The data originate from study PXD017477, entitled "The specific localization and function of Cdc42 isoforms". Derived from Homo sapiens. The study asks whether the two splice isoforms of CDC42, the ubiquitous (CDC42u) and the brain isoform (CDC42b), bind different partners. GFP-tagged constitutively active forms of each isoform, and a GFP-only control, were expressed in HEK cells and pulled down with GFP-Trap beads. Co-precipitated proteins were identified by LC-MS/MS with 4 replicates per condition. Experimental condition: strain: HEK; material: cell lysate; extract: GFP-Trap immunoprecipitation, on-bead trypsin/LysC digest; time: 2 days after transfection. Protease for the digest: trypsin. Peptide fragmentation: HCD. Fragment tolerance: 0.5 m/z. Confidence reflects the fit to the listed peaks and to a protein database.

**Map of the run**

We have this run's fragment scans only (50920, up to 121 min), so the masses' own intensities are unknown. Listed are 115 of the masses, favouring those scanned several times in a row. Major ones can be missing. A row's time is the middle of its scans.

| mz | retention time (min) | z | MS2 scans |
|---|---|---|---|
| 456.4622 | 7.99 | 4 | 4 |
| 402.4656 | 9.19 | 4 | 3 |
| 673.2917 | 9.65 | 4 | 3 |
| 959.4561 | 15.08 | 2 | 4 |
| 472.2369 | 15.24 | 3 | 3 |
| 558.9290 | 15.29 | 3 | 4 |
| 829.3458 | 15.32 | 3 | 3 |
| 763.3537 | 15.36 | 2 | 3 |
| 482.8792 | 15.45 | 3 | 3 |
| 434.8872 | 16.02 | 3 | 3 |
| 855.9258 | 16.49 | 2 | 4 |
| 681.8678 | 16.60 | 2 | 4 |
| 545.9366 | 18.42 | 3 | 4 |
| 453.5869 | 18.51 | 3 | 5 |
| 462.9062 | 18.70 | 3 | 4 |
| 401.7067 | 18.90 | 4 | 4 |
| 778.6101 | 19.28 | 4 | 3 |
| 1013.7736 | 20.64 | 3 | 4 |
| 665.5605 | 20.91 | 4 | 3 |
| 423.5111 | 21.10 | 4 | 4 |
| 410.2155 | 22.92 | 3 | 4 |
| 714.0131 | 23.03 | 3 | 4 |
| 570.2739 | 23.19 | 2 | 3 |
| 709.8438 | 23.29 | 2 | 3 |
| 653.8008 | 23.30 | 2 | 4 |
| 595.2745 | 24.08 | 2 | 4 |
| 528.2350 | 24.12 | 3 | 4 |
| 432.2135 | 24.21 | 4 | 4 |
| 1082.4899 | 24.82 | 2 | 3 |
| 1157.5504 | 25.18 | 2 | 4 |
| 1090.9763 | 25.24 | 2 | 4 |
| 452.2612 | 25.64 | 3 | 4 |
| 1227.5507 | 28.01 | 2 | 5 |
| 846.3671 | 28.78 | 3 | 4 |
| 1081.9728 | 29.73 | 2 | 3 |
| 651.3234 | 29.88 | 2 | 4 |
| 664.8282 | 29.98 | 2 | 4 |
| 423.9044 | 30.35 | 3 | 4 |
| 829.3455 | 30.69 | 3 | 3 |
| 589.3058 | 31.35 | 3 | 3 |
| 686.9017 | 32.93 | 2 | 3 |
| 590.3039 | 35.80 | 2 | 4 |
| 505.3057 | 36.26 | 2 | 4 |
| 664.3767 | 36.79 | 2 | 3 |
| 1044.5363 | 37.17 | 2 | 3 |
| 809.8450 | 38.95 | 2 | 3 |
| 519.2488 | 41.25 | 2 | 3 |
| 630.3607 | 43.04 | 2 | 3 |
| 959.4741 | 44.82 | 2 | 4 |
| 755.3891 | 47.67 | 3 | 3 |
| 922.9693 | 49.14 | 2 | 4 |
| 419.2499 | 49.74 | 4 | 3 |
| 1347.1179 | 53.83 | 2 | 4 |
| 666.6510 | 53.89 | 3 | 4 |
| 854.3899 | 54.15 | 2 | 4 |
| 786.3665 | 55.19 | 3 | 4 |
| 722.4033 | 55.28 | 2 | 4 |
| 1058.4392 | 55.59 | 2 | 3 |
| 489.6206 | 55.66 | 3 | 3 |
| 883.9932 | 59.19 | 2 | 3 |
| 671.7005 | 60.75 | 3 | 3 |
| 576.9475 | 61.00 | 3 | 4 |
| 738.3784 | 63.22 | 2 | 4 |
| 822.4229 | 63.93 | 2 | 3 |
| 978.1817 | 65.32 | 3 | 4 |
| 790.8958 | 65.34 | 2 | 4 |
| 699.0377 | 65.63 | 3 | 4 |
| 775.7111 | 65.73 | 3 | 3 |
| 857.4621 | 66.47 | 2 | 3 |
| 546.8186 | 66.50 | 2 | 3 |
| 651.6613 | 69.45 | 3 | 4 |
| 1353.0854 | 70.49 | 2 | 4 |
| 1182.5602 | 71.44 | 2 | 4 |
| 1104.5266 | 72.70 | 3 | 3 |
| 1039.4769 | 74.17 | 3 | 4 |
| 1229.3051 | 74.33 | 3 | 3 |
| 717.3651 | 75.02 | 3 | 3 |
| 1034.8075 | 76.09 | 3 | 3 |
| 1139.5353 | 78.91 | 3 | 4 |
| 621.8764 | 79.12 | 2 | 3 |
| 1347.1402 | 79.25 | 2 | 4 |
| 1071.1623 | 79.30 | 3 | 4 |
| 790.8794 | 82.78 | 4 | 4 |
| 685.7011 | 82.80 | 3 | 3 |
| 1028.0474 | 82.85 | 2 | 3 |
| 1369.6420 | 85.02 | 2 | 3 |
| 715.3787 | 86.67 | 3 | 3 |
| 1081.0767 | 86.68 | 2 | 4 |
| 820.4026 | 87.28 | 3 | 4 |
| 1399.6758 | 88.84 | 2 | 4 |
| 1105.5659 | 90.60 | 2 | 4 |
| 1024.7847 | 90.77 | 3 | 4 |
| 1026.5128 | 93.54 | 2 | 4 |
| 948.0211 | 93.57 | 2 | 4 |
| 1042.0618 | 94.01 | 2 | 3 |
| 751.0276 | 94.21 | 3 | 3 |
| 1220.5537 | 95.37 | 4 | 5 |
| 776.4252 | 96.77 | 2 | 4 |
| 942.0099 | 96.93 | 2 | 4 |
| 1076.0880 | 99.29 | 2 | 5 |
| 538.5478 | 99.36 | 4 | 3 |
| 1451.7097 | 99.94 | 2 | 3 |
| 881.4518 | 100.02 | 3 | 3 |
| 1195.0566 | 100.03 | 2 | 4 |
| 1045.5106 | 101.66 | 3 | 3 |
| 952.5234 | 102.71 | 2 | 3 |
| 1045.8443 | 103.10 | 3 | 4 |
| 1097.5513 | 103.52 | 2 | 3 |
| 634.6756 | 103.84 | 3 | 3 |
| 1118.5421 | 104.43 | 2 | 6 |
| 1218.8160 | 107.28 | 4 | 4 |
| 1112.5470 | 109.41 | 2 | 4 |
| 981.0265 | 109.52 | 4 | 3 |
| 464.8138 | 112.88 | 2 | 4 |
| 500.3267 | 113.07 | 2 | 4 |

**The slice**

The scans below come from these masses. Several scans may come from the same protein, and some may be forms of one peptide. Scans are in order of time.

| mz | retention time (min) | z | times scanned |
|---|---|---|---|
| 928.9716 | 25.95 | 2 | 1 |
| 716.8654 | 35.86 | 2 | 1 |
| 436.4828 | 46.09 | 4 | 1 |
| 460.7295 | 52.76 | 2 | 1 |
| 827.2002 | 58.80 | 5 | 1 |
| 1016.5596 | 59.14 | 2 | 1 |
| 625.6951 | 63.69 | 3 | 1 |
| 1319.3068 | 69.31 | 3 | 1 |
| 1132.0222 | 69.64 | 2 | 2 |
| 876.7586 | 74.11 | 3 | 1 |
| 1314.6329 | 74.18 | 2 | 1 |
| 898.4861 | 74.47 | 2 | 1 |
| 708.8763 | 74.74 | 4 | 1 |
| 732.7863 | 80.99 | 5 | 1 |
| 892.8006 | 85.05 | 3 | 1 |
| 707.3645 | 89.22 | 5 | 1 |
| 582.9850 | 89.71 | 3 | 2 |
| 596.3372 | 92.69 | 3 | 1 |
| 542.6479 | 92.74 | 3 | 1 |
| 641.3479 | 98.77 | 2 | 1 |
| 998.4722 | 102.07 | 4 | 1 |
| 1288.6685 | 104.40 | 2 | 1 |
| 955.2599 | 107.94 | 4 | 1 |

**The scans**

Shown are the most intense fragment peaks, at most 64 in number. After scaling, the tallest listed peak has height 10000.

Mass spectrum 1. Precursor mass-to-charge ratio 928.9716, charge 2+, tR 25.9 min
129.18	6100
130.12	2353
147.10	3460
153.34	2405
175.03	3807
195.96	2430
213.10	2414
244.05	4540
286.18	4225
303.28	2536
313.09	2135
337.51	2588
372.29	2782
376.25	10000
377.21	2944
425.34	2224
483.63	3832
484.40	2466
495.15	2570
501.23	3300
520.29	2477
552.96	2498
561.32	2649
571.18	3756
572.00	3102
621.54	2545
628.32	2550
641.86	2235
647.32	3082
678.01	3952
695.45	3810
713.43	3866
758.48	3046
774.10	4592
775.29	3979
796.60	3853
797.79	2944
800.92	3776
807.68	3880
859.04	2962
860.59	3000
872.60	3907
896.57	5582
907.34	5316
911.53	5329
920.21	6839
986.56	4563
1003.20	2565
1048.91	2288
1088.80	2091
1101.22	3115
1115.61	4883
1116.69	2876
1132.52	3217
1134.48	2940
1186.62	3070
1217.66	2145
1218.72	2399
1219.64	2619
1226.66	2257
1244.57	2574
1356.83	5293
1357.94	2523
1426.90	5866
Assigned peaks:
y1 +K	147.10
y8	986.56
y9 +E	1115.61
y11 +LQ	1356.83
y13++ +KE	807.68
b2 +NE	244.05
b3 +K	372.29
b4 +E	501.23
y1-H2O	129.18
y5-H2O	628.32
y10-NH3	1226.66
precursor-H2O++	920.21
y9 M+1	1116.69
y11 M+1	1357.94
First choice: NEKELQEVIQQQNEK, probability 0.99
From: Sperm-associated antigen 5 (SPAG5, Q96R06)

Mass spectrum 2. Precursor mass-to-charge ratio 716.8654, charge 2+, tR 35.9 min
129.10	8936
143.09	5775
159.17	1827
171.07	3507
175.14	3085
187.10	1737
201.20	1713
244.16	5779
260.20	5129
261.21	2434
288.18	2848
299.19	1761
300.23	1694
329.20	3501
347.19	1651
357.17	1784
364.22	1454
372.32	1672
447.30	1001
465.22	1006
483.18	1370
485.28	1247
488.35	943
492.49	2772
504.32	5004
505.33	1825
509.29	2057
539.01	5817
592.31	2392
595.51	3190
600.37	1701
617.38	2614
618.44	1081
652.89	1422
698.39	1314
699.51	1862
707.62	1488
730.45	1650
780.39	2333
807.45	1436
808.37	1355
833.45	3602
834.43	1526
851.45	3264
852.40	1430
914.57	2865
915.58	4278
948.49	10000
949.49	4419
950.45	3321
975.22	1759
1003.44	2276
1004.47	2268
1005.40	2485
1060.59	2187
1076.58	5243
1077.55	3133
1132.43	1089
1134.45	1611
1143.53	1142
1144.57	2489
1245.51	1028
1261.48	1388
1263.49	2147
Assigned peaks:
y1 +R	175.14
y4 +SGQ	447.30
y5 +G	504.32
y6 +I	617.38
y7 +L	730.45
y8 +C	833.45
y9 +D	948.49
y10 +K	1076.58
y10++	539.01
y11++ +I	595.51
y12++ +D	652.89
b2 +GA	129.10
b3 +D	244.16
b4 +I	357.17
b5 +K	485.28
b6 +D	600.37
a4	329.20
y5 M+1	505.33
y6 M+1	618.44
y8 M+1	834.43
y9 M+1	949.49
y10 M+1	1077.55
First choice: GADIKDCLIGSGQR, probability 0.90
From: Translation initiation factor eIF2B subunit gamma (EIF2B3, Q9NR50)

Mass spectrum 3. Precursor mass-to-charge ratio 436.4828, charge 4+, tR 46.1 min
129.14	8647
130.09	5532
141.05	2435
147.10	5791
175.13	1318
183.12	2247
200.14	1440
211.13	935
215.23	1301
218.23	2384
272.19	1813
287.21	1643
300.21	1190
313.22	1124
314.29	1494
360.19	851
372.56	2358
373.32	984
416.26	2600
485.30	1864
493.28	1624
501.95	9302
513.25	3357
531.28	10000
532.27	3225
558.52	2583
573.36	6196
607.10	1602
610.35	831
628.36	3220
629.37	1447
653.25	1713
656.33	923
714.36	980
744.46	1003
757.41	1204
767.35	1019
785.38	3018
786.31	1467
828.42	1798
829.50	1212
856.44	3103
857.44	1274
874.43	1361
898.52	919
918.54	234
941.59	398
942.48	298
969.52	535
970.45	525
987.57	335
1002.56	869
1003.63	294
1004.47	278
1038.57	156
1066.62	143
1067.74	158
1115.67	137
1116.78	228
Assigned peaks:
y1 +K	147.10
y2 +A	218.23
y4 +AA	360.19
y7 +VRE	744.46
y9 +EE	1002.56
y9++	501.95
y10 +L	1115.67
y10++	558.52
y11++ +P	607.10
b2 +KA	200.14
b3 +L	313.22
b4 +C	416.26
b5 +D	531.28
b6 +P	628.36
y1-H2O	129.14
y3-NH3	272.19
y8-NH3	856.44
b2-NH3	183.12
b5-H2O	513.25
b6-H2O	610.35
b5 M+1	532.27
b6 M+1	629.37
y8-NH3 M+1	857.44
y9 M+1	1003.63
First choice: KALCDPLEEVREAAAK, probability 0.90
From: Stalled ribosome sensor GCN1 (GCN1, Q92616)

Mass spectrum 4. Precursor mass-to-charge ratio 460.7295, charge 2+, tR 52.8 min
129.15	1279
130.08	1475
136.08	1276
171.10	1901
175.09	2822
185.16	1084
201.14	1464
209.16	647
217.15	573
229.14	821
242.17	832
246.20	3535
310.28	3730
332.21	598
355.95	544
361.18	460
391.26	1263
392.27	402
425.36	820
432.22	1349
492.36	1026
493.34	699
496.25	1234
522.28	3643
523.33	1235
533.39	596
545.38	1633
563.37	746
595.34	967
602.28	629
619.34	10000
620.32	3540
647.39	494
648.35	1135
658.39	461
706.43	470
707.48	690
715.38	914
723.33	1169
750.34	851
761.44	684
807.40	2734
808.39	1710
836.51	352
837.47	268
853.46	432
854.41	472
Assigned peaks:
y1 +R	175.09
y3 +CL	391.26
y4 +M	522.28
y5 +P	619.34
y5++	310.28
y6 +M	750.34
y7 +G	807.40
b2 +LG	171.10
y5-NH3	602.28
y3 M+1	392.27
y4 M+1	523.33
y5 M+1	620.32
y7 M+1	808.39
First choice: LGMPMCLR, probability 0.90
From: Guanine nucleotide-binding protein subunit beta-like protein 1 (GNB1L, Q9BYB4)

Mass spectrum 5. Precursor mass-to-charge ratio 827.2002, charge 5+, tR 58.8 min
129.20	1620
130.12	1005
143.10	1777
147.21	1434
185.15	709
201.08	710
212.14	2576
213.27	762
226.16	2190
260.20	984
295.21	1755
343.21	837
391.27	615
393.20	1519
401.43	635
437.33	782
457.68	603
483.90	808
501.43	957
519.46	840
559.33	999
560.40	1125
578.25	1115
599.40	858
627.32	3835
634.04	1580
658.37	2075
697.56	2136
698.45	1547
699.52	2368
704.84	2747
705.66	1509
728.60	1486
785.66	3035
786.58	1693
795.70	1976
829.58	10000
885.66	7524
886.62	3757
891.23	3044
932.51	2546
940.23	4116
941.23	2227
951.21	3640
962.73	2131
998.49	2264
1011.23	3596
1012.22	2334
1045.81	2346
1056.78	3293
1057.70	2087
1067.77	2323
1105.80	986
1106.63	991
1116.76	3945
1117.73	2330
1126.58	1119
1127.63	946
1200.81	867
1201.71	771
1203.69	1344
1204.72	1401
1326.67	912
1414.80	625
Assigned peaks: none
First choice: unknown

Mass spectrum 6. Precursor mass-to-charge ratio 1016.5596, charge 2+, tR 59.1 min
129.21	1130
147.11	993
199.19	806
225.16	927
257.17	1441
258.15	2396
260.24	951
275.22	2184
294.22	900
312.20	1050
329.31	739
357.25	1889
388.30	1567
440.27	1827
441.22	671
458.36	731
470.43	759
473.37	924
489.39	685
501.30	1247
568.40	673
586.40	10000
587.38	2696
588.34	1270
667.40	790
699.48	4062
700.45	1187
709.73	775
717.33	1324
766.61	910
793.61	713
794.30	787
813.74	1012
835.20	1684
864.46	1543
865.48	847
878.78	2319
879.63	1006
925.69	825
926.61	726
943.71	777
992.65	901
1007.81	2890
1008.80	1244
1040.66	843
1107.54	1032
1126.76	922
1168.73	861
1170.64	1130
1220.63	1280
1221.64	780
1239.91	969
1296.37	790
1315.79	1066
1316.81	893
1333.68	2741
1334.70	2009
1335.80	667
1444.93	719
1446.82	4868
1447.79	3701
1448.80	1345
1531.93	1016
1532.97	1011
Assigned peaks:
y1 +K	147.11
y2 +Q	275.22
y3 +I	388.30
y4 +T	489.39
y5 +P	586.40
y6 +L	699.48
y8 +LI	925.69
y9 +D	1040.66
y10 +K	1168.73
y12 +EF	1444.93
y13 +S	1531.93
y13++	766.61
y14++ +H	835.20
y15++ +S	878.78
b4	501.30
b5 +S	588.34
b6 +E	717.33
b7 +F	864.46
b8 +K	992.65
b9 +D	1107.54
b10 +L	1220.63
b11 +I	1333.68
b11++	667.40
b12 +L	1446.82
b16++	943.71
y1-H2O	129.21
y2-H2O	257.17
y2-NH3	258.15
y5-H2O	568.40
a4	473.37
y11 or b11-H2O	1315.79
precursor-H2O++	1007.81
y5 M+1	587.38
y6 M+1	700.45
b7 M+1	865.48
b10 M+1	1221.64
b11 M+1	1334.70
b12 M+1	1447.79
y13 M+1	1532.97
First choice: YLSHSEFKDLILPTIQK, probability 0.99
From: Stalled ribosome sensor GCN1 (GCN1, Q92616)

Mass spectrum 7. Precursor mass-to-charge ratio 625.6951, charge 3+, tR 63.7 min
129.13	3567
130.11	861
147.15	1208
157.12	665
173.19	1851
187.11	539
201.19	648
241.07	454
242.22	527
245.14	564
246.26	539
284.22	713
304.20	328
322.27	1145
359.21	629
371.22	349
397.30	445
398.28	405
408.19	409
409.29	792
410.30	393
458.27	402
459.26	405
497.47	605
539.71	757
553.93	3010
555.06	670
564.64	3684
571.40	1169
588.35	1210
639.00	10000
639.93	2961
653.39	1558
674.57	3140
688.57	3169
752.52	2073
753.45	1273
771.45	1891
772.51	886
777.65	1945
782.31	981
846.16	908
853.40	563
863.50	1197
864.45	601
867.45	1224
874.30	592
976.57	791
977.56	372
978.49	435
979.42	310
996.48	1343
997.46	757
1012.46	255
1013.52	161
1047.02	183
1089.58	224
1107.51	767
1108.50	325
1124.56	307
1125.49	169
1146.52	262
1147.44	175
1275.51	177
Assigned peaks:
y1 +K	147.15
y2 +H	284.22
y3 +S	371.22
y4 +S	458.27
y7 +TVL	771.45
y14++	777.65
y15++ +H	846.16
y15+++	564.64
b3 +LAH	322.27
b8	863.50
b9 +L	976.57
y1-H2O	129.13
b3-H2O	304.20
a2	157.12
y5 or y10++	571.40
y16+++ or b6-NH3	588.35
y7 M+1	772.51
b8 M+1	864.45
b9 M+1	977.56
First choice: LAHGLLEELKTVLSSHK, probability 0.99
From: Stalled ribosome sensor GCN1 (GCN1, Q92616)

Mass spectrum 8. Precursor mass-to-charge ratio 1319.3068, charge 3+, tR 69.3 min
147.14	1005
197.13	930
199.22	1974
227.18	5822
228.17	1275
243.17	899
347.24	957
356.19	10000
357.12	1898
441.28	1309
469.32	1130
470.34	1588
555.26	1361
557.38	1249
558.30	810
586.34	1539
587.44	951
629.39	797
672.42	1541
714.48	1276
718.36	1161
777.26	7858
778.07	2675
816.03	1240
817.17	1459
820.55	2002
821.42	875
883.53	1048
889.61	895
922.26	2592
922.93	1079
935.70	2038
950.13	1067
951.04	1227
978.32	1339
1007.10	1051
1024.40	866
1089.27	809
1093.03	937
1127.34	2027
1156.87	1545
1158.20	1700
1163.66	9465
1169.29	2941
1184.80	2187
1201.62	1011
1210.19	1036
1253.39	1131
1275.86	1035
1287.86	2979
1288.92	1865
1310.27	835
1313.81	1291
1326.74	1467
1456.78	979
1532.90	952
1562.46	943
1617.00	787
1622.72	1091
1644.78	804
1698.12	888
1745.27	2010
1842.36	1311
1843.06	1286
Assigned peaks:
y1 +K	147.14
y7	718.36
y18	1644.78
y23++	1127.34
y30++	1532.90
y35+++	1163.66
b2 +IL	227.18
b3 +E	356.19
b4 +I	469.32
b8	777.26
b21++	1156.87
y6-H2O	586.34
y12-NH3	1201.62
y13-H2O++	629.39
a2	199.22
a4	441.28
b3 M+1	357.12
b8 M+1	778.07
First choice: ILEIPGPGDNQHFGDLHQTELGPSGAGCQVGINQNGTGK, probability 0.90
From: Enhancer of mRNA-decapping protein 3 (EDC3, Q96F86)

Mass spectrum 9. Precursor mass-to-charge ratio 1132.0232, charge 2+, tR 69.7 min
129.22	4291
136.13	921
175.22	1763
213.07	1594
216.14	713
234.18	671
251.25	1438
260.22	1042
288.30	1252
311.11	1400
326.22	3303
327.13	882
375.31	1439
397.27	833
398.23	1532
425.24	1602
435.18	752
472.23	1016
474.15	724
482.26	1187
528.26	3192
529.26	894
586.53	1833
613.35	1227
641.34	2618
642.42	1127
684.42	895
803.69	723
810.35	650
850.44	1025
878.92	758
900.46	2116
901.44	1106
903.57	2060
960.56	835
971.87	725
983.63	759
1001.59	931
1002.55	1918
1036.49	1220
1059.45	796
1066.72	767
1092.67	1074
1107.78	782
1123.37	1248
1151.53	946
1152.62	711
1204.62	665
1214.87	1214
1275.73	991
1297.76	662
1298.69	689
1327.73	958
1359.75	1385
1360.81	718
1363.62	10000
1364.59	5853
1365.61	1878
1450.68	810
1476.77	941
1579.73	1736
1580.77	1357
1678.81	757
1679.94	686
Assigned peaks:
y1 +R	175.22
y2 +L	288.30
y3 +S	375.31
y8	850.44
y10 +AD	1036.49
y11 +D	1151.53
y13 +PD	1363.62
y14 +I	1476.77
y15 +C	1579.73
y16 +V	1678.81
y19++ +PDI	1002.55
y20++ +K	1066.72
b2 +MK	260.22
b4 +PD	472.23
b6 +IV	684.42
b8 +CI	900.46
b12	1298.69
precursor-H2O++	1123.37
b8 M+1	901.44
y11 M+1	1152.62
y13 M+1	1364.59
y15 M+1	1580.77
y16 M+1	1679.94
First choice: MKPDIVCIPDDADMGTADSLR, probability 0.90
From: Translation initiation factor eIF2B subunit gamma (EIF2B3, Q9NR50)

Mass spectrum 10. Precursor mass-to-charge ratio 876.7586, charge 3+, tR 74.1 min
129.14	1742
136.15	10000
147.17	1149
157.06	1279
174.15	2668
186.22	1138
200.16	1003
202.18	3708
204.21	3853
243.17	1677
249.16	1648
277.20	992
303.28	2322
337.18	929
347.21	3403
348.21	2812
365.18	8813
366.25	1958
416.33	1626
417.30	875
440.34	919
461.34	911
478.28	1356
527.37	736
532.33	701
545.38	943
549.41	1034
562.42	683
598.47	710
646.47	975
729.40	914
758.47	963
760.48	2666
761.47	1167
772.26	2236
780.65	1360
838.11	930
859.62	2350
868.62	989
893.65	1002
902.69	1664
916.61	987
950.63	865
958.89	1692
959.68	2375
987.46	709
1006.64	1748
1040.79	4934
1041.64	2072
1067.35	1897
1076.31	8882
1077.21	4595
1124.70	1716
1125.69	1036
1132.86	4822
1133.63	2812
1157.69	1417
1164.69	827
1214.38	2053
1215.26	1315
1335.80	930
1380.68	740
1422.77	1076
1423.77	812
Assigned peaks:
y1 +K	147.17
y2 +G	204.21
y3 +V	303.28
y4 +L	416.33
y5 +E	545.38
y6 +T	646.47
y7 +N	760.48
y8 +V	859.62
y9 +F	1006.64
y11 +GT	1164.69
y13 +GN	1335.80
y14 +S	1422.77
y15++ +H	780.65
y16++ +D	838.11
y17++ +E	902.69
y18++ +I	958.89
y19++ +Y	1040.79
y20++ +A	1076.31
y21++ +I	1132.86
y22++ +Y	1214.38
b2 +NS	202.18
b3 +Y	365.18
b4 +I	478.28
b5 +A	549.41
y1-H2O	129.14
y2-H2O	186.22
y5-H2O	527.37
y17-H2O++	893.65
b3-H2O	347.21
b4-NH3	461.34
b5-NH3	532.33
a2	174.15
a3	337.18
immonium Y	136.15
b3 M+1	366.25
y14 M+1	1423.77
First choice: NSYIAYIEDHSGNGTFVNTELVGK, probability 0.99
From: Serine/threonine-protein kinase Chk2 (CHEK2, O96017)

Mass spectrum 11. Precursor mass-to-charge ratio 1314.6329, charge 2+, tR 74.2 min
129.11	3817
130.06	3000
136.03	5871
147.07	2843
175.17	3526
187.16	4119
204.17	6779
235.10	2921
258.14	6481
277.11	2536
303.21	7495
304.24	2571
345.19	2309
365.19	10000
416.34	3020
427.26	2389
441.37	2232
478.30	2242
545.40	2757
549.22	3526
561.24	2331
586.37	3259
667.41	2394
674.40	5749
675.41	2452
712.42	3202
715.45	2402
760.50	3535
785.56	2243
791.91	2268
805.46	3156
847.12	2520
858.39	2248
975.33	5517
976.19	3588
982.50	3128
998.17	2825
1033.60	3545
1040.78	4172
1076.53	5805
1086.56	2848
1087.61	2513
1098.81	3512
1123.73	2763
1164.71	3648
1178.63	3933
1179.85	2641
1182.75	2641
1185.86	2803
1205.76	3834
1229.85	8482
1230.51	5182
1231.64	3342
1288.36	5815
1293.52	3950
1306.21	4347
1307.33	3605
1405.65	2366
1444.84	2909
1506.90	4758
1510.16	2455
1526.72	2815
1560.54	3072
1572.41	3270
The same neutral mass as scan 10, at another charge and at about the same time. Recurring here: scan 10's y1, y2, y3, y4, y5, y7, y11 and y19++.
Assigned peaks:
y1 +K	147.07
y2 +G	204.17
y3 +V	303.21
y4 +L	416.34
y5 +E	545.40
y7 +NT	760.50
y11	1164.71
y19++	1040.78
b3 +NSY	365.19
b4 +I	478.30
b5 +A	549.22
b6 +Y	712.42
b11	1293.52
y1-H2O	129.11
y14-NH3	1405.65
y21-H2O++	1123.73
immonium Y	136.03
First choice: NSYIAYIEDHSGNGTFVNTELVGK, probability 0.99
From: Serine/threonine-protein kinase Chk2 (CHEK2, O96017)

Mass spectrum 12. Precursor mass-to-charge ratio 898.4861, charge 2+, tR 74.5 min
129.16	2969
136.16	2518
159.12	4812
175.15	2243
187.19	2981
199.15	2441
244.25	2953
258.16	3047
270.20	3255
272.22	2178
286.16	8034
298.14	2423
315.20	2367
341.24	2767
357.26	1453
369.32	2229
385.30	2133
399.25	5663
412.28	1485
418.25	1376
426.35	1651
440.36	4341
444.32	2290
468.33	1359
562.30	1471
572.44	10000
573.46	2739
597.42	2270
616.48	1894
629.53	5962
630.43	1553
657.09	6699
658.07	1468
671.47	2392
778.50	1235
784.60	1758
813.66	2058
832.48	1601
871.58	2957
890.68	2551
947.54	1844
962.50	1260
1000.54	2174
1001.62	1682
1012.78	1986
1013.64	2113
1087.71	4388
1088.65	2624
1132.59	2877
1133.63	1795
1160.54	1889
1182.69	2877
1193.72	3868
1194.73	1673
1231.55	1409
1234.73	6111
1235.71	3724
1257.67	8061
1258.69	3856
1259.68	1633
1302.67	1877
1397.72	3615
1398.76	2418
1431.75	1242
Assigned peaks:
y5	572.44
y6 +V	671.47
y7 +L	784.60
y8 +S	871.58
y9 +E	1000.54
y10 +S	1087.71
y11 +F	1234.73
y12 +Y	1397.72
b2 +DA	187.19
b3 +V	286.16
b4 +L	399.25
b5 +Y	562.30
y1-H2O	129.16
y3-NH3	357.26
b7-H2O	778.50
a2	159.12
a3	258.16
immonium Y	136.16
y5 M+1	573.46
y9 M+1	1001.62
y10 M+1	1088.65
y11 M+1	1235.71
y12 M+1	1398.76
First choice: DAVLYFSESLVPTARK, probability 0.99
From: Stalled ribosome sensor GCN1 (GCN1, Q92616)

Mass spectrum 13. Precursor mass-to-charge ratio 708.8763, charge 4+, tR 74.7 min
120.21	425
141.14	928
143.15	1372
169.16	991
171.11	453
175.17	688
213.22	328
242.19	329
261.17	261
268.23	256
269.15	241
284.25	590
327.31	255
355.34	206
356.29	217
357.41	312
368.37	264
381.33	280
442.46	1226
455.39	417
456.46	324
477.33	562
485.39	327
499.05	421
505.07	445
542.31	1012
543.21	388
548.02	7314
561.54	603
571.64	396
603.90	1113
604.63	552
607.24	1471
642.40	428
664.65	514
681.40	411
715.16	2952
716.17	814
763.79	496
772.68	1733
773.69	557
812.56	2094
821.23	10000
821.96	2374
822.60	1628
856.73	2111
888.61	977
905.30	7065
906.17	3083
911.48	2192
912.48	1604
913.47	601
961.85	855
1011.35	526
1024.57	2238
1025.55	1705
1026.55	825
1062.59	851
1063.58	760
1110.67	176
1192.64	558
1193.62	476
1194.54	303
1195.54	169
Assigned peaks:
y1 +R	175.17
y10++	607.24
y12++ +TD	715.16
y13++ +D	772.68
y14++ +P	821.23
y14+++	548.02
y15++ +A	856.73
y16++ +P	905.30
y16+++	603.90
y17++ +L	961.85
y18++ +V	1011.35
y23+++	888.61
b2 +GL	171.11
b6	681.40
b8 +MV	911.48
b9 +L	1024.57
b10++ +P	561.54
b11 +A	1192.64
b3-H2O	284.25
a2	143.15
y9++ or y14-NH3+++	542.31
b8 M+1	912.48
b9 M+1	1025.55
b11 M+1	1193.62
First choice: GLMELHMVLPAPDTDEKNGLNLLRR, probability 0.99
From: Stalled ribosome sensor GCN1 (GCN1, Q92616)

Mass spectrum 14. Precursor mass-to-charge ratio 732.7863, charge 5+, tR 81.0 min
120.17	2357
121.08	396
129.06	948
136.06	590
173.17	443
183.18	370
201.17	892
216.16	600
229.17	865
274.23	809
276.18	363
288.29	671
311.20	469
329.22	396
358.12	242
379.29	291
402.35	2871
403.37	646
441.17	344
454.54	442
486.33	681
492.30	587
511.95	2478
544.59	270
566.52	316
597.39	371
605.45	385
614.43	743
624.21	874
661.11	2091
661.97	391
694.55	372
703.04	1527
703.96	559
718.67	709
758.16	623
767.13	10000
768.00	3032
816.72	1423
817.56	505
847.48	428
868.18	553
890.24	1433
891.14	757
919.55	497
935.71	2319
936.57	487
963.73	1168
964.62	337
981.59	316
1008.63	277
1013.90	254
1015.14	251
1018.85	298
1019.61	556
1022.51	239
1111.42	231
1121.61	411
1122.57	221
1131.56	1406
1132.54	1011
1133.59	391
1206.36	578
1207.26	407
Assigned peaks:
y3 +VRK	402.35
y5 +PD	614.43
y11++	661.11
y13++ +PD	767.13
y14++ +V	816.72
y15++ +F	890.24
y16++ +F	963.73
b2 +LS	201.17
b3 +Q	329.22
b4 +Y	492.30
b5 +L	605.45
b10	1121.61
b15++	868.18
y1-H2O	129.06
y5-NH3	597.39
b2-H2O	183.18
b3-H2O	311.20
a2	173.17
y8++ or b9++	511.95
immonium F	120.17
immonium Y	136.06
y3 M+1	403.37
b10 M+1	1122.57
First choice: LSQYLDSSQVKPLFQFFVPDALNDRHPDVRK, probability 0.99
From: Stalled ribosome sensor GCN1 (GCN1, Q92616)

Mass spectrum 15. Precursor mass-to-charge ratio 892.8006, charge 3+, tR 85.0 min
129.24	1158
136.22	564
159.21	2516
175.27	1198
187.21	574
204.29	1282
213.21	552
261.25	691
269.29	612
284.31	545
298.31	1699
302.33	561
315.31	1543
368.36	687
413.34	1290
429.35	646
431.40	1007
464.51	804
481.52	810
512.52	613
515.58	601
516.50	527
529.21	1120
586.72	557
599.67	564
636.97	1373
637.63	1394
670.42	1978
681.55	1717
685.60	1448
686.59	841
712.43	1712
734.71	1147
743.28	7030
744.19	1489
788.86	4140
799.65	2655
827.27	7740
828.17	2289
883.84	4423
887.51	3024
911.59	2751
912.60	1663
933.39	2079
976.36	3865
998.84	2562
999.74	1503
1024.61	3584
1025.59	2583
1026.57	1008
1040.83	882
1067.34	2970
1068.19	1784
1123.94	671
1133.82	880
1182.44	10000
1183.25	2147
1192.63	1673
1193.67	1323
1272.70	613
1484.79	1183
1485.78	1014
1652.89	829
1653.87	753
Relative to scan 13, this peptide measures about 156.10 Da lighter. The peaks in common include that scan's b6, b8, b9, b11 and y1. Shifted by that mass, divided by the ion's charge: that scan's y10++ to 529.21 (y9++ here), y14++ to 743.28 (y13++ here), y16++ to 827.27 (y15++ here), y17++ to 883.84 (y16++ here), y18++ to 933.39 (y17++ here).
Assigned peaks:
y1 +R	175.27
y4 +NLL	515.58
y6 +GL	685.60
y7 +N	799.65
y8++ +K	464.51
y9++ +E	529.21
y10++ +D	586.72
y11 +T	1272.70
y13 +PD	1484.79
y13++	743.28
y15 +PA	1652.89
y15++	827.27
y16++ +L	883.84
y17++ +V	933.39
y18++ +M	998.84
y19++ +H	1067.34
y20++ +L	1123.94
b3 +GLM	302.33
b4 +E	431.40
b6 +LH	681.55
b8 +MV	911.59
b9 +L	1024.61
b11 +PA	1192.63
b3-H2O	284.31
b4-H2O	413.34
y6 M+1	686.59
b8 M+1	912.60
b9 M+1	1025.59
b11 M+1	1193.67
y13 M+1	1485.78
y15 M+1	1653.87
First choice: GLMELHMVLPAPDTDEKNGLNLLR, probability 0.99
From: Stalled ribosome sensor GCN1 (GCN1, Q92616)

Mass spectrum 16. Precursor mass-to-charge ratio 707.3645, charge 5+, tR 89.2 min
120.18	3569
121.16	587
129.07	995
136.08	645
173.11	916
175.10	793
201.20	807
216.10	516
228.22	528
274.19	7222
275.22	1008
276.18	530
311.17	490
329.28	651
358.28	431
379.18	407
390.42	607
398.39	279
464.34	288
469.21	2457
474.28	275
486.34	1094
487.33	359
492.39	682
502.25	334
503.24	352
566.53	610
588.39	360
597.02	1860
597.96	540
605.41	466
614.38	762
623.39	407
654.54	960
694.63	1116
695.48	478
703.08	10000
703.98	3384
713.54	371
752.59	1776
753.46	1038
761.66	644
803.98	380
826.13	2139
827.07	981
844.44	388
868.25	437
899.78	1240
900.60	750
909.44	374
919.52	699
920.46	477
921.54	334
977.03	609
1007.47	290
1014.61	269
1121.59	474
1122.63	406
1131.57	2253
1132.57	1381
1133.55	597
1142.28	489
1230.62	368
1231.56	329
Assigned peaks:
y1 +R	175.10
y2 +V	274.19
y4 +PD	486.34
y5 +H	623.39
y6++ +R	390.42
y15++	899.78
b2 +LS	201.20
b3 +Q	329.28
b4 +Y	492.39
b10	1121.59
b14++	803.98
b15++ +Q	868.25
y4-NH3	469.21
b3-H2O	311.17
b4-H2O	474.28
a2	173.11
immonium F	120.18
immonium Y	136.08
y4 M+1	487.33
First choice: LSQYLDSSQVKPLFQFFVPDALN[+0.9840]DRHPDVR, probability 0.30; LSQYLDSSQ[+0.9840]VKPLFQFFVPDALNDRHPDVR, probability 0.30; LSQYLDSSQVKPLFQ[+0.9840]FFVPDALNDRHPDVR, probability 0.15; LSQYLDSSQVKPLFQFFVPDALNDRHPDVR with an M+1 precursor, probability 0.15
From: Stalled ribosome sensor GCN1 (GCN1, Q92616)

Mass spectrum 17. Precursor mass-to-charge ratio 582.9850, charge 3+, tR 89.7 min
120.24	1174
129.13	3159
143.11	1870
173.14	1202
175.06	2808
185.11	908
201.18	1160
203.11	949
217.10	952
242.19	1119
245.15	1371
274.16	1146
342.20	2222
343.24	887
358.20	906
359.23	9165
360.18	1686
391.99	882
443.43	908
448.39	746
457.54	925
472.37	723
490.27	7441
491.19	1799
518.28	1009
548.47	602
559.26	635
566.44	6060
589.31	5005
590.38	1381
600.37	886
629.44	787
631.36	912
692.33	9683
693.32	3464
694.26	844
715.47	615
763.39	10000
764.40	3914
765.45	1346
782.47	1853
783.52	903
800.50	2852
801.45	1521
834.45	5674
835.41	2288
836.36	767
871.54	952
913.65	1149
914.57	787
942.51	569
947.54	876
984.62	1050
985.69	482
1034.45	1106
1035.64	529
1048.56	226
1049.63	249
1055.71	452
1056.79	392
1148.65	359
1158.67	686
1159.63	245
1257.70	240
Assigned peaks:
y1 +R	175.06
y3 +PS	359.23
y4 +M	490.27
y5 +V	589.31
y6 +C	692.33
y7 +A	763.39
y8 +A	834.45
y9 +L	947.54
y10 +S	1034.45
b2 +IK	242.19
b5 +NPF	600.37
b7 +LS	800.50
b8 +L	913.65
b8++	457.54
b9 +A	984.62
b10 +A	1055.71
b11 +C	1158.67
b12 +V	1257.70
b12++	629.44
y2-NH3	245.15
y3-NH3	342.20
y4-H2O	472.37
b7-H2O	782.47
b8-H2O++	448.39
immonium F	120.24
y3 M+1	360.18
y4 M+1	491.19
y5 M+1	590.38
y6 M+1	693.32
y7 M+1	764.40
b7-H2O M+1	783.52
b7 M+1	801.45
y8 M+1	835.41
b8 M+1	914.57
b9 M+1	985.69
y10 M+1	1035.64
b11 M+1	1159.63
First choice: IKNPFLSLAACVMPSR, probability 0.90
From: Stalled ribosome sensor GCN1 (GCN1, Q92616)

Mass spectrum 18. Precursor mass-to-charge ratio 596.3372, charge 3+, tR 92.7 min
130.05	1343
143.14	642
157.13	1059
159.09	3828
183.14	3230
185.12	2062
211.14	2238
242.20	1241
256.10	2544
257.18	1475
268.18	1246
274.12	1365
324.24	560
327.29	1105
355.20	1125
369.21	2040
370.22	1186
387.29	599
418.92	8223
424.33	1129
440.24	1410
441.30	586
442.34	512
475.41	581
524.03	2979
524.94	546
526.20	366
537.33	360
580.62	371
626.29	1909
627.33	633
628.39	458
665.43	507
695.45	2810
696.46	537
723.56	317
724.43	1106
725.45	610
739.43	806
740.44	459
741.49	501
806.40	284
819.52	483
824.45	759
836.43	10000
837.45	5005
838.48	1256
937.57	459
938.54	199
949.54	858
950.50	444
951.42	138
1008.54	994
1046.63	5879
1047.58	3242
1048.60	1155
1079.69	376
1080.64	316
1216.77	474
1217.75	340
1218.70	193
Assigned peaks:
y4	440.24
y6 +GE	626.29
y7 +L	739.43
y8 +P	836.43
y8++	418.92
y9 +L	949.54
y9++	475.41
y10 +P	1046.63
y10++	524.03
y11++ +L	580.62
y12 +G	1216.77
b2 +WS	274.12
b3 +L	387.29
b6 +ALG	628.39
b7 +L	741.49
b12	1218.70
y1-H2O	157.13
b2-H2O	256.10
b3-H2O	369.21
b7-NH3	724.43
immonium W	159.09
y6 M+1	627.33
b7-NH3 M+1	725.45
y7 M+1	740.44
y8 M+1	837.45
y9 M+1	950.50
y10 M+1	1047.58
y12 M+1	1217.75
First choice: WSLALGLPLPLGEHAGR, probability 0.99
From: Enhancer of mRNA-decapping protein 3 (EDC3, Q96F86)

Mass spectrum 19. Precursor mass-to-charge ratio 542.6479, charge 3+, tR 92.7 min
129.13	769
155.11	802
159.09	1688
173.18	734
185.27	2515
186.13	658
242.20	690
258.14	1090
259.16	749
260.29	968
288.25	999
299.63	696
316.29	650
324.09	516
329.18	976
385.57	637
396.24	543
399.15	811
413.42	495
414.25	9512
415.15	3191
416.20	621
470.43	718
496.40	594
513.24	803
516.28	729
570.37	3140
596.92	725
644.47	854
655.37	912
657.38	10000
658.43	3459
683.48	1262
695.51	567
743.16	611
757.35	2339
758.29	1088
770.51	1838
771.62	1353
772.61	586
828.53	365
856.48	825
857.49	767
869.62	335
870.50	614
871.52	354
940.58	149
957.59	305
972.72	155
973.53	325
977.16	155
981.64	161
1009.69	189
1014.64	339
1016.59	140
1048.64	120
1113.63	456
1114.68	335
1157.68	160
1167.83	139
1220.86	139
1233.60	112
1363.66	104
Assigned peaks:
y2 +LK	260.29
y3++ +G	159.09
y4 +P	414.25
y6 +GV	570.37
y7 +S	657.38
y7++	329.18
y8 +I	770.51
y9 +V	869.62
b7	757.35
b8 +V	856.48
b11 +ISG	1113.63
b13++ +VP	655.37
y1-H2O	129.13
y2-H2O	242.20
y4-H2O	396.24
y5-NH3	496.40
y5 or a5	513.24
y4 M+1	415.15
y7 M+1	658.43
b7 M+1	758.29
b11 M+1	1114.68
First choice: VLQEALCVISGVPGLK, probability 0.90
From: Stalled ribosome sensor GCN1 (GCN1, Q92616)

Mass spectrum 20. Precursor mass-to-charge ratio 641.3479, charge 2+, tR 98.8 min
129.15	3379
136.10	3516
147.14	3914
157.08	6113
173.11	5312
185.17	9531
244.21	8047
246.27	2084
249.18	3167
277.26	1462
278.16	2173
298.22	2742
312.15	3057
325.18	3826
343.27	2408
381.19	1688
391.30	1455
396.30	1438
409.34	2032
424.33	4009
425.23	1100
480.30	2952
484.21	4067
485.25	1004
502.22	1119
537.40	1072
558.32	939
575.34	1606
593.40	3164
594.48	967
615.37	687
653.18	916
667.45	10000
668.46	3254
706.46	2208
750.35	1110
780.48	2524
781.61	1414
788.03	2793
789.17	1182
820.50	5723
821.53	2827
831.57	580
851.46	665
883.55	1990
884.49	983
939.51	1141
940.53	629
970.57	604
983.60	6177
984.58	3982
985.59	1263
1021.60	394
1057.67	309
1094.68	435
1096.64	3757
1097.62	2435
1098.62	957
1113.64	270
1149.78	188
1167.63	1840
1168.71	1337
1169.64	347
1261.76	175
Assigned peaks:
y1 +K	147.14
y2 +P	244.21
y3 +V	343.27
y6 +PNI	667.45
y7 +L	780.48
y8 +C	883.55
y9 +S	970.57
y10 +S	1057.67
b3 +[-17.0265]-QLS	312.15
b5 +SC	502.22
b6 +L	615.37
b9 +PNI	939.51
y1-H2O	129.15
y3-H2O	325.18
b4-H2O	381.19
b5-H2O	484.21
b10-NH3	1021.60
y6 M+1	668.46
y7 M+1	781.61
y8 M+1	884.49
b9 M+1	940.53
First choice: [-17.0265]-QLSSCLPNIVPK, probability 0.90
From: Stalled ribosome sensor GCN1 (GCN1, Q92616)

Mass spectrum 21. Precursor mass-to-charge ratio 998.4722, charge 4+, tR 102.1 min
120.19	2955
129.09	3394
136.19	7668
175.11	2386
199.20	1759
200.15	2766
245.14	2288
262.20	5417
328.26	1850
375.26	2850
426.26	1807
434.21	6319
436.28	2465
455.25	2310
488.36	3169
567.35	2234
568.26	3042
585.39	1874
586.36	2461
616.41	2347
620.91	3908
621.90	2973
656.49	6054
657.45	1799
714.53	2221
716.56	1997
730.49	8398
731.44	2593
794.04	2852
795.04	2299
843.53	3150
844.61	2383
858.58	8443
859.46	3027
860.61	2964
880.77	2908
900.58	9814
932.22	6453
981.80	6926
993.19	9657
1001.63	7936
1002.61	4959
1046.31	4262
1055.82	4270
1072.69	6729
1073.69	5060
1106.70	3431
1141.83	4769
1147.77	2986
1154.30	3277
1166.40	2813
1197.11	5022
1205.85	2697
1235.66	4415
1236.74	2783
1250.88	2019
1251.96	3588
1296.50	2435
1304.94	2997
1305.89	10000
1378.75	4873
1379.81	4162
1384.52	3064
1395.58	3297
Assigned peaks:
y1 +R	175.11
y2 +S	262.20
y3 +I	375.26
y4 +L	488.36
y5 +Q	616.41
y6 +N	730.49
y7 +I	843.53
y8 +G	900.58
y9 +T	1001.63
y10 +A	1072.69
y11 +Y	1235.66
b10++	620.91
b11++ +A	656.49
b13++ +FQ	794.04
b14++ +E	858.58
b15++ +F	932.22
b16++ +V	981.80
b17++ +E	1046.31
b20++ +SQS	1197.11
b22++ +TD	1304.94
b23++ +F	1378.75
y2-NH3	245.14
a1	129.09
immonium F	120.19
immonium Y	136.19
y6 M+1	731.44
y9 M+1	1002.61
y10 M+1	1073.69
y11 M+1	1236.74
First choice: RFHNQQDAENAFQEFVESQSTDFYATGINQLISR, probability 0.99
From: Histone-lysine N-methyltransferase SETMAR (SETMAR, Q53H47)

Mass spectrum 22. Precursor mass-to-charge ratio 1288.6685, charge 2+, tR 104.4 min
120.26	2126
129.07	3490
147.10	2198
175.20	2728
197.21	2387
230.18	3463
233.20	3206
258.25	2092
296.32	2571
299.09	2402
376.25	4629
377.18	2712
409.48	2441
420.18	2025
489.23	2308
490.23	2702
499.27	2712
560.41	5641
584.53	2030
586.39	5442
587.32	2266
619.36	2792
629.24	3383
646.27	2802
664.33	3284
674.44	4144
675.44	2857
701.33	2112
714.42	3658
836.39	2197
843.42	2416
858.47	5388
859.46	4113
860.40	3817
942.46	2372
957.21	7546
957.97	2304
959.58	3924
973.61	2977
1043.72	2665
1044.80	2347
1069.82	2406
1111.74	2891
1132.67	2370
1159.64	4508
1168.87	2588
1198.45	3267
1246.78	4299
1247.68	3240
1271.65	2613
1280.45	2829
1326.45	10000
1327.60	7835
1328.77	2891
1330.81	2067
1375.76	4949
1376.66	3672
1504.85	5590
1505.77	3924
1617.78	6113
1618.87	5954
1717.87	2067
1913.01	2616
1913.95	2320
Assigned peaks:
y1 +K	147.10
y3 +TK	376.25
y4 +I	489.23
y5 +A	560.41
y6 +N	674.44
y8 +AL	858.47
y9 +D	973.61
y10 +W	1159.64
y11 +S	1246.78
y12 +E	1375.76
y13 +E	1504.85
y14 +L	1617.78
y17 +PVV	1913.01
y17++	957.21
b4	490.23
b6 +SS	664.33
b9 +PVV	959.58
b12 +LEE	1330.81
y1-H2O	129.07
y2-NH3	258.25
b6-H2O	646.27
b8-NH3	843.42
b9-NH3	942.46
a2	233.20
precursor-NH3++	1280.45
immonium F	120.26
y11 M+1	1247.68
y12 M+1	1376.66
y13 M+1	1505.77
y14 M+1	1618.87
y17 M+1	1913.95
First choice: LFNDSSPVVLEESWDALNAITKK, probability 0.99
From: Stalled ribosome sensor GCN1 (GCN1, Q92616)

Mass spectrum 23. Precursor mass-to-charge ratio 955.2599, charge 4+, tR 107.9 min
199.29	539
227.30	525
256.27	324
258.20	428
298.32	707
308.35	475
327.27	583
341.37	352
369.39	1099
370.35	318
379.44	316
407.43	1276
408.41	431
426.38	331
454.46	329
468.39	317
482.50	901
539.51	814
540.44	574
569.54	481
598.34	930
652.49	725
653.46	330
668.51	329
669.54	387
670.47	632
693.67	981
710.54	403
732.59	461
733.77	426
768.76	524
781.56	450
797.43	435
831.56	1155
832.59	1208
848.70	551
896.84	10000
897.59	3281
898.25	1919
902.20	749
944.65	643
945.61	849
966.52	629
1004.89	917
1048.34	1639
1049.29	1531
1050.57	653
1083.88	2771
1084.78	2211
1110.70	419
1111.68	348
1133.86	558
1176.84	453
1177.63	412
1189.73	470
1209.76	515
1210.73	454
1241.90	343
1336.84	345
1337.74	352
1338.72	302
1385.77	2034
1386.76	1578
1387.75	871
Assigned peaks:
y7	732.59
y13	1385.77
y17++	896.84
y19++ +CL	1004.89
y20++ +S	1048.34
y21++ +A	1083.88
y23++ +SV	1176.84
b2 +LI	227.30
b3 +A	298.32
b4 +A	369.39
b5 +L	482.50
b6 +S	569.54
b7 +T	670.47
b11	1110.70
b12 +V	1209.76
b13 +Q	1337.74
b7-H2O	652.49
a2	199.29
b4 M+1	370.35
b7-H2O M+1	653.46
b11 M+1	1111.68
b12 M+1	1210.73
b13 M+1	1338.72
y13 M+1	1386.76
First choice: LIAALSTPSQQVQESVASCLPPLVPAIKEDAGGMIQR, probability 0.90
From: Stalled ribosome sensor GCN1 (GCN1, Q92616)

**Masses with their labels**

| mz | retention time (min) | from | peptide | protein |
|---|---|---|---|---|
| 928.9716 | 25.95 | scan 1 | NEKELQEVIQQQNEK | SPAG5 |
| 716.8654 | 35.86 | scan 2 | GADIKDCLIGSGQR | EIF2B3 |
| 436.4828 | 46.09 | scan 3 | KALCDPLEEVREAAAK | GCN1 |
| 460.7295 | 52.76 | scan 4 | LGMPMCLR | GNB1L |
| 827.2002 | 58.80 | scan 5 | unknown | - |
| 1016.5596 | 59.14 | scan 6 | YLSHSEFKDLILPTIQK | GCN1 |
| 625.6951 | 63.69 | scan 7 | LAHGLLEELKTVLSSHK | GCN1 |
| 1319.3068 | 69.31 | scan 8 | ILEIPGPGDNQHFGDLHQTELGPSGAGCQVGINQNGTGK | EDC3 |
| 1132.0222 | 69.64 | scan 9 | MKPDIVCIPDDADMGTADSLR | EIF2B3 |
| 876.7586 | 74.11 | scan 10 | NSYIAYIEDHSGNGTFVNTELVGK | CHEK2 |
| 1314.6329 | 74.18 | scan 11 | NSYIAYIEDHSGNGTFVNTELVGK | CHEK2 |
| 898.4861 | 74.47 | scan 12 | DAVLYFSESLVPTARK | GCN1 |
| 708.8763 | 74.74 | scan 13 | GLMELHMVLPAPDTDEKNGLNLLRR | GCN1 |
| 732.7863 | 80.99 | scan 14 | LSQYLDSSQVKPLFQFFVPDALNDRHPDVRK | GCN1 |
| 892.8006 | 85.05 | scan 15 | GLMELHMVLPAPDTDEKNGLNLLR | GCN1 |
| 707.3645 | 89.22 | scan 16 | LSQYLDSSQVKPLFQFFVPDALN[+0.9840]DRHPDVR (modification uncertain) | GCN1 |
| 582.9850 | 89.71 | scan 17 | IKNPFLSLAACVMPSR | GCN1 |
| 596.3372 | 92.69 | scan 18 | WSLALGLPLPLGEHAGR | EDC3 |
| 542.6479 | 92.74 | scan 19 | VLQEALCVISGVPGLK | GCN1 |
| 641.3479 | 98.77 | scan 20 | [-17.0265]-QLSSCLPNIVPK | GCN1 |
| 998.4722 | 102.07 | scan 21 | RFHNQQDAENAFQEFVESQSTDFYATGINQLISR | SETMAR |
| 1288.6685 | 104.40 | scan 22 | LFNDSSPVVLEESWDALNAITKK | GCN1 |
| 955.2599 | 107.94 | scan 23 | LIAALSTPSQQVQESVASCLPPLVPAIKEDAGGMIQR | GCN1 |

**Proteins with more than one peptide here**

- Scans 2 and 9: 2 peptides of Translation initiation factor eIF2B subunit gamma (EIF2B3, Q9NR50). These scans cover residues 71-91 and 418-431 of its 452 residues.
- Scans 3, 6, 7, 12, 13, 14, 15, 16, 17, 19, 20, 22 and 23: 13 peptides of Stalled ribosome sensor GCN1 (GCN1, Q92616). These scans cover residues 252-268, 600-616, 642-657, 897-912, 1105-1129, 1244-1274, 1344-1380, 1531-1542, 1997-2027 and 2200-2222 of its 2671 residues.
- Scans 8 and 18: 2 peptides of Enhancer of mRNA-decapping protein 3 (EDC3, Q96F86). These scans cover residues 64-102 and 457-473 of its 508 residues.